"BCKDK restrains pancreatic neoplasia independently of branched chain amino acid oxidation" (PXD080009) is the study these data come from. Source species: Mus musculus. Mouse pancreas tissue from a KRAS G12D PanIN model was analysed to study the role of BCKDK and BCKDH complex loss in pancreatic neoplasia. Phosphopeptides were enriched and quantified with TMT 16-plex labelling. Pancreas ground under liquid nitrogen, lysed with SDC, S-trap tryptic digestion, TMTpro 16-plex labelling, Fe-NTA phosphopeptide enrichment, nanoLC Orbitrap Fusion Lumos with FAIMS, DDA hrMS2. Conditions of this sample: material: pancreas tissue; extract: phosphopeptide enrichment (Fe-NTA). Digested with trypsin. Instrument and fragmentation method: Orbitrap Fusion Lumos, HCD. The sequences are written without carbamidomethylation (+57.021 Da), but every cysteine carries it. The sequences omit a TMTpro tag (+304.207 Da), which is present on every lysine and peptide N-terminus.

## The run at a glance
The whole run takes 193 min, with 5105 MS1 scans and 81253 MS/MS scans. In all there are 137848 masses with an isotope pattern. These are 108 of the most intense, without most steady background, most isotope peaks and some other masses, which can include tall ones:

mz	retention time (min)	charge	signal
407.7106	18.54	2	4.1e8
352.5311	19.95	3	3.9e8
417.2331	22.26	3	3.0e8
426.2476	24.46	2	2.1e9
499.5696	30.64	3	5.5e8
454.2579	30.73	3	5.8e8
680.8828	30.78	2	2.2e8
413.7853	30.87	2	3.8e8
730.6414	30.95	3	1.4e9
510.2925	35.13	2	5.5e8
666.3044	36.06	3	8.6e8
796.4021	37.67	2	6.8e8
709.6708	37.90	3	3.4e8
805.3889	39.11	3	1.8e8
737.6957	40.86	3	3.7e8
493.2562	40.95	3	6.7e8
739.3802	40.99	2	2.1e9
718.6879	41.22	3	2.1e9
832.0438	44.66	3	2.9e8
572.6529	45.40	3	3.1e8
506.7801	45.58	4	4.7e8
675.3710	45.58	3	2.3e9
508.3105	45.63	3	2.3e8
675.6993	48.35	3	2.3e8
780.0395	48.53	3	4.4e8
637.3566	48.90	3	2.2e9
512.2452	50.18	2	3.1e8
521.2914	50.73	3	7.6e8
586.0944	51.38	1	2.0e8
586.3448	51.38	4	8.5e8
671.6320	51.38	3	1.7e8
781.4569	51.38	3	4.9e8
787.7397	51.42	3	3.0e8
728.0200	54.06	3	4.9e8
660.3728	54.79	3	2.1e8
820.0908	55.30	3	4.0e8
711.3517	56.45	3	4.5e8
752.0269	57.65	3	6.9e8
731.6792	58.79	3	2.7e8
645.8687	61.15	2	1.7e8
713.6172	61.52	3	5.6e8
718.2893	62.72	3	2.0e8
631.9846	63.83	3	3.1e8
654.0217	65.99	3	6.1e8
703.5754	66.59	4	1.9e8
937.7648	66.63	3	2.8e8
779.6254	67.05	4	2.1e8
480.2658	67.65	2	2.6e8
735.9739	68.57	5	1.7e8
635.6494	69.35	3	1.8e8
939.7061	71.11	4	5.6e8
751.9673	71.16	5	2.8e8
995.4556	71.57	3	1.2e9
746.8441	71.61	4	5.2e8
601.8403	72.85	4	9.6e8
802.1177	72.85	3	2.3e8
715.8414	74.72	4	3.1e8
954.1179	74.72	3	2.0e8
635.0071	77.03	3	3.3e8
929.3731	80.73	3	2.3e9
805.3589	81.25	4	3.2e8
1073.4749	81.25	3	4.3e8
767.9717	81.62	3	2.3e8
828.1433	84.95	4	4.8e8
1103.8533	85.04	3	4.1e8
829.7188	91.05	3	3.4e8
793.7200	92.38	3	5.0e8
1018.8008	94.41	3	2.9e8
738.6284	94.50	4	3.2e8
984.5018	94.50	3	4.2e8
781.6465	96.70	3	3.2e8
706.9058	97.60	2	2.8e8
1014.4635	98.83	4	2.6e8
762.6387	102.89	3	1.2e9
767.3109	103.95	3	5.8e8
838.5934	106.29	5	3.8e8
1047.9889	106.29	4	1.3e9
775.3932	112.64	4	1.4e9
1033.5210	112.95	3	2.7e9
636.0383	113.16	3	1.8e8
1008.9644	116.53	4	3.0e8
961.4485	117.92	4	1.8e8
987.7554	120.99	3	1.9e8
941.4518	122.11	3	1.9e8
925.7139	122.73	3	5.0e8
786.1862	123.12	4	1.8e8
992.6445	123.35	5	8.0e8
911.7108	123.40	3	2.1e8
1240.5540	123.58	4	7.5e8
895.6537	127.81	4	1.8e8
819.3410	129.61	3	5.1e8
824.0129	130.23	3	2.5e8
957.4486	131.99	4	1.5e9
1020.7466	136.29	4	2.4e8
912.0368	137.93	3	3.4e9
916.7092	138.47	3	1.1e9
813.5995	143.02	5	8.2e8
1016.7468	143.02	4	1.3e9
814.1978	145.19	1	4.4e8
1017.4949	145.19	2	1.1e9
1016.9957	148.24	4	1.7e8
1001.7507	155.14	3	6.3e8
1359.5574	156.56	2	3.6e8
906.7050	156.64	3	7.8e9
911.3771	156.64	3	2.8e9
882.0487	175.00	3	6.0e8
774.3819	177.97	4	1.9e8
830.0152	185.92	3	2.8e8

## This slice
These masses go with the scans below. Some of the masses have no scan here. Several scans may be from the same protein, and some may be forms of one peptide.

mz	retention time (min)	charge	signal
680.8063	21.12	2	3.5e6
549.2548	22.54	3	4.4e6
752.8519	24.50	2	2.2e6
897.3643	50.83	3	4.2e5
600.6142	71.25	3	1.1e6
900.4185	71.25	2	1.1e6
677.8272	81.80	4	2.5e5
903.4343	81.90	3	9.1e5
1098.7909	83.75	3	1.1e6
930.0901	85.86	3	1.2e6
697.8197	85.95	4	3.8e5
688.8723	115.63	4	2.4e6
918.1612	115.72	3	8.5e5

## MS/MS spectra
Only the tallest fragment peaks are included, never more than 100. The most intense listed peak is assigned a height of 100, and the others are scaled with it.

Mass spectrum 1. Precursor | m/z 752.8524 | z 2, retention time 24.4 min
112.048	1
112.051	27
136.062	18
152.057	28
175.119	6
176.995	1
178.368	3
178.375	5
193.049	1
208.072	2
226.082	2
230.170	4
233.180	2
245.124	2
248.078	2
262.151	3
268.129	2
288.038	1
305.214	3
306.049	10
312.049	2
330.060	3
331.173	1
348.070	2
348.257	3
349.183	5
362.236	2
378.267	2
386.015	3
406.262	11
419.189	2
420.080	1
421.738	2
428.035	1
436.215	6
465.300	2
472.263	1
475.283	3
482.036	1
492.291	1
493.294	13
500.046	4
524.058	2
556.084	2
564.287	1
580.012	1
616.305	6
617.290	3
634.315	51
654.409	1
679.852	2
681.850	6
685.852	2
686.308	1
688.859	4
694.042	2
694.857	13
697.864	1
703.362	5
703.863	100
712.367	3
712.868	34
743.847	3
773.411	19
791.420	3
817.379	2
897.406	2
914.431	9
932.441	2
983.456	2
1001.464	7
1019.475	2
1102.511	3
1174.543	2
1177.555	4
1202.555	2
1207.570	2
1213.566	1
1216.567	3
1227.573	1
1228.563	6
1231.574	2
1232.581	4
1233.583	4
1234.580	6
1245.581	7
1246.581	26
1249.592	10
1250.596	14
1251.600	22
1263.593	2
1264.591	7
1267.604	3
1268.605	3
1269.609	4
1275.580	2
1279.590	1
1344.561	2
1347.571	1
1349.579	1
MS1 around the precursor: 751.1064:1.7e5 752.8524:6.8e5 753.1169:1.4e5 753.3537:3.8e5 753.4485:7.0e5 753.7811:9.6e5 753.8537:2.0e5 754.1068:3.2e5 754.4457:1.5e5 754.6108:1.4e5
Likeliest peptide: TSPNS[+79.9663]PTSSSR [very high, 99%]
Protein: Nuclear factor 1 C-type (Nfic, P70255)
Ions assigned: 175.12 is y1 | 262.15 is y2 | 349.18 is y3 | 436.22 is y4 | 634.32 is y6 | 406.26 is b1 | 493.29 is b2 | 245.12 is y2-NH3 | 331.17 is y3-H2O | 419.19 is y4-NH3 | 616.31 is y6-H2O | 617.29 is y6-NH3 | 817.38 is y8-H3PO4 | 914.43 is y9-H3PO4 | 1001.46 is y10-H3PO4 | 475.28 is b2-H2O | 773.41 is b5-H3PO4 | 378.27 is a1 | 465.30 is a2 | 703.86 is precursor-H3PO4 2+ | 743.85 is precursor-H2O 2+ | 305.21 is cleaved tag

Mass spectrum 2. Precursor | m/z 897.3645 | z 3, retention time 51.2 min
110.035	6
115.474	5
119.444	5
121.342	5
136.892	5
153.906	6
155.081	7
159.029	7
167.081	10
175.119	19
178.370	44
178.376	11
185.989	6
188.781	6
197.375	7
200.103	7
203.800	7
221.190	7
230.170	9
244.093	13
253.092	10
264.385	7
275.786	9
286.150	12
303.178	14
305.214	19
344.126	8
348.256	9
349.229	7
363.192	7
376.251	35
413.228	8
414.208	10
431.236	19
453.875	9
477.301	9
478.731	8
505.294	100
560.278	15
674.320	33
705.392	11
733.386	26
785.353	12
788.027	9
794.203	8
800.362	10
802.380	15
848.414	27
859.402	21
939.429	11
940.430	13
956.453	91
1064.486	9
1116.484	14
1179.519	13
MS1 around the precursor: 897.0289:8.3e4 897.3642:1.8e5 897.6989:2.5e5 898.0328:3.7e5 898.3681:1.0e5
Likeliest peptide: AEPMDTDDNS[+79.9663]NCPGQNEQQR [very high, 99%]
Protein: Mediator of RNA polymerase II transcription subunit 7 (Med7, Q9CZB6)
Ions assigned: 175.12 is y1 | 303.18 is y2 | 431.24 is y3 | 560.28 is y4 | 674.32 is y5 | 802.38 is y6 | 859.40 is y7 | 956.45 is y8 | 478.73 is y8 2+ | 1116.48 is y9 | 376.25 is b1 | 505.29 is b2 | 733.39 is b4 | 848.41 is b5 | 1064.49 is b7 | 1179.52 is b8 | 286.15 is y2-NH3 | 413.23 is y3-H2O | 414.21 is y3-NH3 | 785.35 is y6-NH3 | 939.43 is y8-NH3 | 348.26 is a1 | 477.30 is a2 | 705.39 is a4 | 155.08 is internal-PG | 244.09 is internal-NE | 344.13 is internal-PMD | 305.21 is cleaved tag | 940.43 is y8-NH3 isotope

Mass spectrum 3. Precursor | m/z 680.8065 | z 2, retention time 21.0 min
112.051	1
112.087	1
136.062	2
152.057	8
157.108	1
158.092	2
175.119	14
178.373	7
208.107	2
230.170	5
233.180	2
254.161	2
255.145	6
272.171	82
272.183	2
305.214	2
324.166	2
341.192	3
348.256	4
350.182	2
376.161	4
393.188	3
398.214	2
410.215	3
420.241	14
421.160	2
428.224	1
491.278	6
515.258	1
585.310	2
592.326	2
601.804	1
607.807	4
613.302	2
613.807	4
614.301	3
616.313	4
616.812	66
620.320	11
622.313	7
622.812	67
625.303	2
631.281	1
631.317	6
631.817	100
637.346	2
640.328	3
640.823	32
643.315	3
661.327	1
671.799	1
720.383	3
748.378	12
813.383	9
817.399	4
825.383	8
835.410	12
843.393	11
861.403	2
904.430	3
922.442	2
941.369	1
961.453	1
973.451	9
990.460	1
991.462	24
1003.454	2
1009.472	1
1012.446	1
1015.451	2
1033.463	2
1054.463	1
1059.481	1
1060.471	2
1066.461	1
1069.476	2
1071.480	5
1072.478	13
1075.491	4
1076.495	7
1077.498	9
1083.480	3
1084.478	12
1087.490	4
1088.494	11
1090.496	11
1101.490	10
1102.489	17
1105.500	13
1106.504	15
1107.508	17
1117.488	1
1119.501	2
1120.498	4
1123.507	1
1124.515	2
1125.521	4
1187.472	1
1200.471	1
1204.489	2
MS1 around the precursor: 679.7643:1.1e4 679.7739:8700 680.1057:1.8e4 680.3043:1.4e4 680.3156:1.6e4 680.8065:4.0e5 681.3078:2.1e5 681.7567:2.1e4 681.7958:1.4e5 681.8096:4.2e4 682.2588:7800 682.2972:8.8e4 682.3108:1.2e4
Likeliest peptide: DAEQSSS[+79.9663]PR [very high, 99%]
Protein: Nuclear factor 1 C-type (Nfic, P70255)
Ions assigned: 175.12 is y1 | 272.17 is y2 | 941.37 is y8 | 420.24 is b1 | 491.28 is b2 | 620.32 is b3 | 748.38 is b4 | 835.41 is b5 | 922.44 is b6 | 157.11 is y1-H2O | 158.09 is y1-NH3 | 254.16 is y2-H2O | 255.15 is y2-NH3 | 341.19 is y3-H3PO4 | 421.16 is y3-H2O | 428.22 is y4-H3PO4 | 515.26 is y5-H3PO4 | 643.32 is y6-H3PO4 | 843.39 is y8-H3PO4 | 817.40 is b5-H2O | 904.43 is b6-H2O | 991.46 is b7-H3PO4 | 592.33 is a3 | 720.38 is a4 | 631.82 is precursor-H3PO4 2+ | 671.80 is precursor-H2O 2+ | 112.09 is Imm-R-NH3 | 305.21 is cleaved tag

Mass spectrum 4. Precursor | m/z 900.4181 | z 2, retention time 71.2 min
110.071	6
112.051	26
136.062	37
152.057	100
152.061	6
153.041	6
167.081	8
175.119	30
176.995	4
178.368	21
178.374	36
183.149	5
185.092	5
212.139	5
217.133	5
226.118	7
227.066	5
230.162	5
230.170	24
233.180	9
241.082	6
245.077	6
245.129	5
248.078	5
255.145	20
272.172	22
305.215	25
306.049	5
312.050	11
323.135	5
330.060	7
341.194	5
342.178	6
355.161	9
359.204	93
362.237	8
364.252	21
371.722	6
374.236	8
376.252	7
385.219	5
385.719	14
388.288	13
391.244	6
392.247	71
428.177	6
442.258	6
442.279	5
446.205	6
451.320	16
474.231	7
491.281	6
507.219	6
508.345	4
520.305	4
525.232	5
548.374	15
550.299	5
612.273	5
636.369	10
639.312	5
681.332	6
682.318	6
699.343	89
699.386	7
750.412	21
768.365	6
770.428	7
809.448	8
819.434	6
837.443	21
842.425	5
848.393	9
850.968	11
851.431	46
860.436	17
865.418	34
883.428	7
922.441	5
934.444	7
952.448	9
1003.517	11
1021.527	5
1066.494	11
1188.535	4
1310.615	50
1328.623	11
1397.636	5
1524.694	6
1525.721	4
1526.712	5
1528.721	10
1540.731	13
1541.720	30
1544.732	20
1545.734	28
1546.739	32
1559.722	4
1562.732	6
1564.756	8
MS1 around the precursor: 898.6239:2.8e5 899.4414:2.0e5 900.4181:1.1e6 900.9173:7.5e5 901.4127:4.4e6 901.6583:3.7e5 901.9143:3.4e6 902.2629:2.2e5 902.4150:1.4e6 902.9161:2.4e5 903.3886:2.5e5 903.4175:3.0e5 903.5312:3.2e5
Likeliest peptide: SPFNSPS[+79.9663]PQDSPR [very high, 98%]
Protein: Nuclear factor 1 C-type (Nfic, P70255)
Ions assigned: 175.12 is y1 | 272.17 is y2 | 359.20 is y3 | 474.23 is y4 | 699.34 is y6 | 392.25 is b1 | 636.37 is b3 | 750.41 is b4 | 837.44 is b5 | 255.15 is y2-NH3 | 341.19 is y3-H2O | 342.18 is y3-NH3 | 681.33 is y6-H2O | 682.32 is y6-NH3 | 768.37 is y7-H3PO4 | 865.42 is y8-H3PO4 | 952.45 is y9-H3PO4 | 1066.49 is y10-H3PO4 | 1310.62 is y12-H3PO4 | 819.43 is b5-H2O | 1003.52 is b7-H3PO4 | 364.25 is a1 | 809.45 is a5 | 851.43 is precursor-H3PO4 2+ | 167.08 is internal-SP-H2O | 185.09 is internal-SP | 217.13 is internal-PF-CO | 226.12 is internal-PQ | 245.13 is internal-PF | 428.18 is internal-PQDS | 446.21 is internal-PFNS | 525.23 is internal-PQDSP | 305.22 is cleaved tag

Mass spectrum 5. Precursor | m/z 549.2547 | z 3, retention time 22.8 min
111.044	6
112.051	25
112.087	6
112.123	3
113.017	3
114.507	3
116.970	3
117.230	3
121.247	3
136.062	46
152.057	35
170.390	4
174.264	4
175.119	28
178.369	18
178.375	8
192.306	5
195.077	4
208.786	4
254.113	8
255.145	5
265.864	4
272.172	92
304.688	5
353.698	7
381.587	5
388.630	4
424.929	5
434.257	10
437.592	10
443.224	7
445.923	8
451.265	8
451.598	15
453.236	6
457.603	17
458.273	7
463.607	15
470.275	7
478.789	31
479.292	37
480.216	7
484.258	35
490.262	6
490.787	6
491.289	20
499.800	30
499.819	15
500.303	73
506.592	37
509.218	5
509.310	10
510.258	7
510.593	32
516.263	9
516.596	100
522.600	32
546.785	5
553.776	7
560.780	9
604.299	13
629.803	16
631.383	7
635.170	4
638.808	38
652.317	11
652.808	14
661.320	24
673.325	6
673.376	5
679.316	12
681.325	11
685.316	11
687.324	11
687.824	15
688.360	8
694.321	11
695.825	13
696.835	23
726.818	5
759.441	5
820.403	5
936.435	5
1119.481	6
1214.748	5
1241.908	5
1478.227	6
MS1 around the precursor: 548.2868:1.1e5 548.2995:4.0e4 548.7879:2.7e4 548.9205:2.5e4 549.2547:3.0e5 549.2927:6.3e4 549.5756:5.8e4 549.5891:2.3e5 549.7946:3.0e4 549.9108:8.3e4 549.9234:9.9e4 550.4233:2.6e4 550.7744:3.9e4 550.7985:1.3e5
Likeliest peptide: ERDAEQSSS[+79.9663]PR [low, 55%]
Protein: Nuclear factor 1 C-type (Nfic, P70255), if the peptide is right
Ions assigned: 175.12 is y1 | 272.17 is y2 | 434.26 is b1 | 453.24 is b5 2+ | 560.78 is b7 2+ | 604.30 is b8 2+ | 255.15 is y2-NH3 | 688.36 is b3-NH3 | 638.81 is b9-H3PO4 2+ | 516.60 is precursor-H3PO4 3+ | 112.09 is Imm-R-NH3

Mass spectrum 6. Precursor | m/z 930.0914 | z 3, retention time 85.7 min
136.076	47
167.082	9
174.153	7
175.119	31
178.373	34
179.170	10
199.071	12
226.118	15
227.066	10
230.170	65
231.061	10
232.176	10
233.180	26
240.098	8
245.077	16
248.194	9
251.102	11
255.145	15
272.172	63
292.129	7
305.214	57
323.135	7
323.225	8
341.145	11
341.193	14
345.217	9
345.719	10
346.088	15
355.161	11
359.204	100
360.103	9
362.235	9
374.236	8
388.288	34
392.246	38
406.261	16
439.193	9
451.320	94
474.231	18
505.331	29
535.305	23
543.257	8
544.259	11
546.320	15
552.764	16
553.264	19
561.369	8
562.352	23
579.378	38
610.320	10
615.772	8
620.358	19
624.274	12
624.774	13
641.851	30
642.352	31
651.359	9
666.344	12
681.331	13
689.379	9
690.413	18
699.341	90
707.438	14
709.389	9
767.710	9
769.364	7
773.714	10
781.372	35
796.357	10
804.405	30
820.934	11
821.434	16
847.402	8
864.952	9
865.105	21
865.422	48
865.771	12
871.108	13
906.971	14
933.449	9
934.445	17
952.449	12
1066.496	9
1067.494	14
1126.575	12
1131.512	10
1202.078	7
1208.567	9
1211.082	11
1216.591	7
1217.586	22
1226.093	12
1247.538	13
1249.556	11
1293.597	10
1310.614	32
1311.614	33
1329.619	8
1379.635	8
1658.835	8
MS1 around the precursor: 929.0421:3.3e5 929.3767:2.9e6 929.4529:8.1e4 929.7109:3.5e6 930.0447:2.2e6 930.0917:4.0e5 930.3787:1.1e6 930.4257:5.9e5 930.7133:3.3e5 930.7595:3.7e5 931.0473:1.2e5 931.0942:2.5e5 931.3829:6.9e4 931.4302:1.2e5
Compared with scan 4, this peptide measures about 988.43 Da heavier. Shared peaks include that scan's y1, y2, y3, y4 and y6.
Likeliest peptide: TEMDKS[+79.9663]PFNSPS[+79.9663]PQDSPR [high, 95%]
Protein: Nuclear factor 1 C-type (Nfic, P70255)
Ions assigned: 175.12 is y1 | 272.17 is y2 | 359.20 is y3 | 474.23 is y4 | 699.34 is y6 | 406.26 is b1 | 535.31 is b2 | 666.34 is b3 | 781.37 is b4 | 255.15 is y2-NH3 | 341.19 is y3-H2O | 681.33 is y6-H2O | 865.42 is y8-H3PO4 | 952.45 is y9-H3PO4 | 1066.50 is y10-H3PO4 | 1310.61 is y12-H3PO4 | 641.85 is b6-H3PO4 2+ | 820.93 is b9-H3PO4 2+ | 341.15 is internal-PQD | 543.26 is internal-PFNSP | 305.21 is cleaved tag | 642.35 is b6-H3PO4 2+ isotope | 821.43 is b9-H3PO4 2+ isotope | 1311.61 is y12-H3PO4 isotope

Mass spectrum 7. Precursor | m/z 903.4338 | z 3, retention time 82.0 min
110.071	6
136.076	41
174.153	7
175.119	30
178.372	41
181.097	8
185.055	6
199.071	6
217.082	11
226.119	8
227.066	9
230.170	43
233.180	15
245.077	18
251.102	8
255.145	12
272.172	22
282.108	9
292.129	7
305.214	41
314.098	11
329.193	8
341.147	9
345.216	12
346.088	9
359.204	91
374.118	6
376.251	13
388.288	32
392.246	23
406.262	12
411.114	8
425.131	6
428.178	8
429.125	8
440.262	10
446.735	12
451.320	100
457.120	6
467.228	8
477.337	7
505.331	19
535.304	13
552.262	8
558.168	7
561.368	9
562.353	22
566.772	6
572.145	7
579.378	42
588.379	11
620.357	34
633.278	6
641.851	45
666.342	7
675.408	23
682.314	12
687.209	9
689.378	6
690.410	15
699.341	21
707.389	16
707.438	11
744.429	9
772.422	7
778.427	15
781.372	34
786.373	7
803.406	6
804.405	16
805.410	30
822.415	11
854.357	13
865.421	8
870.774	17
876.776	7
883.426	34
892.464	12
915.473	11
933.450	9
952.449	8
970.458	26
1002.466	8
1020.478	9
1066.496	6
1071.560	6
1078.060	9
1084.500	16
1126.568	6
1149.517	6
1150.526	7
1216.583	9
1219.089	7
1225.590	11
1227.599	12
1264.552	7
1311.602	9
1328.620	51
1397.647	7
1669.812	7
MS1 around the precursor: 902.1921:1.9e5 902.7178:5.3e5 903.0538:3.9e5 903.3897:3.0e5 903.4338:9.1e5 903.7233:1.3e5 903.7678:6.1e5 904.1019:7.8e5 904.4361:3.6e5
Relative to scan 6, the neutral mass is about 79.97 Da lighter. Shared peaks include that scan's b1, b2, b3, b4, y1, y2, y3 and y6.
Likeliest peptide: TEMDKS[+79.9663]PFNSPSPQDSPR [very high, 99%]
Protein: Nuclear factor 1 C-type (Nfic, P70255)
Ions assigned: 175.12 is y1 | 272.17 is y2 | 359.20 is y3 | 699.34 is y6 | 786.37 is y7 | 883.43 is y8 | 970.46 is y9 | 1084.50 is y10 | 1328.62 is y12 | 406.26 is b1 | 535.30 is b2 | 666.34 is b3 | 781.37 is b4 | 255.15 is y2-NH3 | 682.31 is y6-NH3 | 865.42 is y8-H2O | 952.45 is y9-H2O | 1066.50 is y10-H2O | 1311.60 is y12-NH3 | 1397.65 is y13-H3PO4 | 915.47 is y14-H3PO4 2+ | 641.85 is b6-H3PO4 2+ | 1126.57 is b15-H3PO4 2+ | 870.77 is precursor-H3PO4 3+ | 341.15 is internal-PQD | 428.18 is internal-SPQD | 305.21 is cleaved tag

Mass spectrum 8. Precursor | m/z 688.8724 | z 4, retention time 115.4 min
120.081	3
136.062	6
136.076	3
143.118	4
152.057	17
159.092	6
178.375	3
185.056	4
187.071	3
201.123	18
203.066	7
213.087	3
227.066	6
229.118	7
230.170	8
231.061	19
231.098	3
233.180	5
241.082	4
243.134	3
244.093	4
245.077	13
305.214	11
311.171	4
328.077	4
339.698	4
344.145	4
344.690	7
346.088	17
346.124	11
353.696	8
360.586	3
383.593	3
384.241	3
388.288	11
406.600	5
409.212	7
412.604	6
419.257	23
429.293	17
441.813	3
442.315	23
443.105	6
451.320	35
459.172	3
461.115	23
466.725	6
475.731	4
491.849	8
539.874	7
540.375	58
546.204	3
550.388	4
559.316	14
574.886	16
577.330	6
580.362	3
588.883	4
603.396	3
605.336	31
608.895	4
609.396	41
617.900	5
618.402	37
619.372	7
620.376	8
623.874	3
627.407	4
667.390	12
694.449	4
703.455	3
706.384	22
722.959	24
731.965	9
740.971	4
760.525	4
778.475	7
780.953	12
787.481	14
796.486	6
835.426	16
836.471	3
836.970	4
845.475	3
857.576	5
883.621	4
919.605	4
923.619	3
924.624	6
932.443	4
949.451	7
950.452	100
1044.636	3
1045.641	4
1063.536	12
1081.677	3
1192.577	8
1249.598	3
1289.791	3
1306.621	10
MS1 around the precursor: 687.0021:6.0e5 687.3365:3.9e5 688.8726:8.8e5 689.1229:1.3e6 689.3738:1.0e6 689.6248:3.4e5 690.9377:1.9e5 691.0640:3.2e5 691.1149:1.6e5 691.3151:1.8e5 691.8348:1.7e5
Likeliest peptide: NWTEDIEGGISS[+79.9663]PVKK [very high, 99%]
Protein: Nuclear factor 1 C-type (Nfic, P70255)
Ions assigned: 451.32 is y1 | 883.62 is y2 | 442.32 is y2 2+ | 491.85 is y3 2+ | 540.38 is y4 2+ | 360.59 is y4 3+ | 623.87 is y5 2+ | 667.39 is y6 2+ | 780.95 is y9 2+ | 845.48 is y10 2+ | 419.26 is b1 | 605.34 is b2 | 706.38 is b3 | 835.43 is b4 | 950.45 is b5 | 1063.54 is b6 | 1192.58 is b7 | 1249.60 is b8 | 1306.62 is b9 | 574.89 is y5-H3PO4 2+ | 618.40 is y6-H3PO4 2+ | 703.46 is y8-H3PO4 2+ | 731.97 is y9-H3PO4 2+ | 796.49 is y10-H3PO4 2+ | 836.47 is y10-H2O 2+ | 932.44 is b5-H2O | 187.07 is internal-EG | 201.12 is internal-IS | 213.09 is internal-TE-H2O | 227.07 is internal-ED-H2O | 229.12 is internal-DI | 231.10 is internal-TE | 243.13 is internal-IE | 244.09 is internal-EGG | 245.08 is internal-ED | 346.12 is internal-TED | 159.09 is Imm-W | 305.21 is cleaved tag | 836.97 is y10-H2O 2+ isotope

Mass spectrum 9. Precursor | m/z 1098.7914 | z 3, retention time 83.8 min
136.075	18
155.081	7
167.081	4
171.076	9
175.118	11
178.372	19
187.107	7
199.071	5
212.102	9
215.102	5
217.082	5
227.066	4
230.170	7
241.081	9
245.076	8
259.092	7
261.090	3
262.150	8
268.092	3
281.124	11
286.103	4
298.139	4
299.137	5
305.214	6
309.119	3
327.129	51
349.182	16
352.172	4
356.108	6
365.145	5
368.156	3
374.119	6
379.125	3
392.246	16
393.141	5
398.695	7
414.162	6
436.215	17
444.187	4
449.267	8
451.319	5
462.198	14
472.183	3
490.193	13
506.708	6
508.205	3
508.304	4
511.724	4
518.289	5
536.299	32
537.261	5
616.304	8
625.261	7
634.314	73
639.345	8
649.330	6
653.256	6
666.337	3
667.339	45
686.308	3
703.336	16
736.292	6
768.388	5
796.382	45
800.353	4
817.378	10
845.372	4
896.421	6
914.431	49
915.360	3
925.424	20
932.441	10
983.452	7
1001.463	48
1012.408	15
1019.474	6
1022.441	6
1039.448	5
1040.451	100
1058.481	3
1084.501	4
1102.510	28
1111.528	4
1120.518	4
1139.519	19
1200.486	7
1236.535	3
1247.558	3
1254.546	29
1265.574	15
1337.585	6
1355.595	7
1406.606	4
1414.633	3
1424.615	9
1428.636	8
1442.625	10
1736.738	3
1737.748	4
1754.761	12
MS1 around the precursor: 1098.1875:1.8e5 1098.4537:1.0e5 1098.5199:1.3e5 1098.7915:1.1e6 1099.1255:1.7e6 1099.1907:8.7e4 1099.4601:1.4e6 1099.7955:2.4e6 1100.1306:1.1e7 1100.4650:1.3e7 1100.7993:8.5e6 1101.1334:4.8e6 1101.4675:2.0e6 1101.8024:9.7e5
Relative to scan 1, this peptide measures about 1789.66 Da heavier. The peaks in common include scan 1's y1, y2, y3, y4 and y6.
Likeliest peptide: SGSMEEDVDTSPGGDYYTSPNS[+79.9663]PTSSSR [very high, 99%]
Protein: Nuclear factor 1 C-type (Nfic, P70255)
Ions assigned: 175.12 is y1 | 262.15 is y2 | 349.18 is y3 | 436.22 is y4 | 537.26 is y5 | 634.31 is y6 | 915.36 is y8 | 1012.41 is y9 | 506.71 is y9 2+ | 1200.49 is y11 | 392.25 is b1 | 449.27 is b2 | 536.30 is b3 | 667.34 is b4 | 796.38 is b5 | 925.42 is b6 | 1040.45 is b7 | 1139.52 is b8 | 1254.55 is b9 | 1355.60 is b10 | 1442.63 is b11 | 616.30 is y6-H2O | 703.34 is y7-H3PO4 | 352.17 is y7-H3PO4 2+ | 817.38 is y8-H3PO4 | 914.43 is y9-H3PO4 | 1001.46 is y10-H3PO4 | 1102.51 is y11-H3PO4 | 1265.57 is y12-H3PO4 | 1428.64 is y13-H3PO4 | 1754.76 is y17-H3PO4 | 518.29 is b3-H2O | 649.33 is b4-H2O | 1022.44 is b7-H2O | 1236.54 is b9-H2O | 1337.59 is b10-H2O | 1424.62 is b11-H2O | 508.30 is a3 | 639.35 is a4 | 768.39 is a5 | 1111.53 is a8 | 1414.63 is a11 | 155.08 is internal-PG | 187.11 is internal-DV-CO | 199.07 is internal-DT-H2O | 212.10 is internal-PN | 215.10 is internal-DV | 217.08 is internal-DT | 227.07 is internal-ED-H2O | 241.08 is internal-EE-H2O | 245.08 is internal-ED | 259.09 is internal-EE | 261.09 is internal-ME | 281.12 is internal-SPN-H2O | 299.14 is internal-SPN | 327.13 is internal-PGGD | 356.11 is internal-EED-H2O | 374.12 is internal-EED | 393.14 is internal-GGDY | 490.19 is internal-PGGDY | 653.26 is internal-PGGDYY | 136.08 is Imm-Y | 305.21 is cleaved tag

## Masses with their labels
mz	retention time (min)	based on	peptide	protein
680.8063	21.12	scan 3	DAEQSSS[+79.9663]PR	Nfic
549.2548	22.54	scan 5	ERDAEQSSS[+79.9663]PR (uncertain)	Nfic, if the peptide is right
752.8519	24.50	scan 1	TSPNS[+79.9663]PTSSSR	Nfic
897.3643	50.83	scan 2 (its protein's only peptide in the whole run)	AEPMDTDDNS[+79.9663]NCPGQNEQQR	Med7 (rests on one peptide)
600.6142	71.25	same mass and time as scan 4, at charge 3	SPFNSPS[+79.9663]PQDSPR	Nfic
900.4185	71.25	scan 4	SPFNSPS[+79.9663]PQDSPR	Nfic
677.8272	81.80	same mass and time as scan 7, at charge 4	TEMDKS[+79.9663]PFNSPSPQDSPR	Nfic
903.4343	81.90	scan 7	TEMDKS[+79.9663]PFNSPSPQDSPR	Nfic
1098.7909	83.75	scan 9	SGSMEEDVDTSPGGDYYTSPNS[+79.9663]PTSSSR	Nfic
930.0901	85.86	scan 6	TEMDKS[+79.9663]PFNSPS[+79.9663]PQDSPR	Nfic
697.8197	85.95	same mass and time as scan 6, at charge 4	TEMDKS[+79.9663]PFNSPS[+79.9663]PQDSPR	Nfic
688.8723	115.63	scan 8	NWTEDIEGGISS[+79.9663]PVKK	Nfic
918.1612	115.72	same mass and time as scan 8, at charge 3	NWTEDIEGGISS[+79.9663]PVKK	Nfic

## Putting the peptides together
- Scans 1, 3, 4, 6, 7, 8 and 9: 6 peptides of Nuclear factor 1 C-type (Nfic, P70255). These scans cover residues 188-196 and 284-345 of its 439 residues. Scan 5 may belong here too.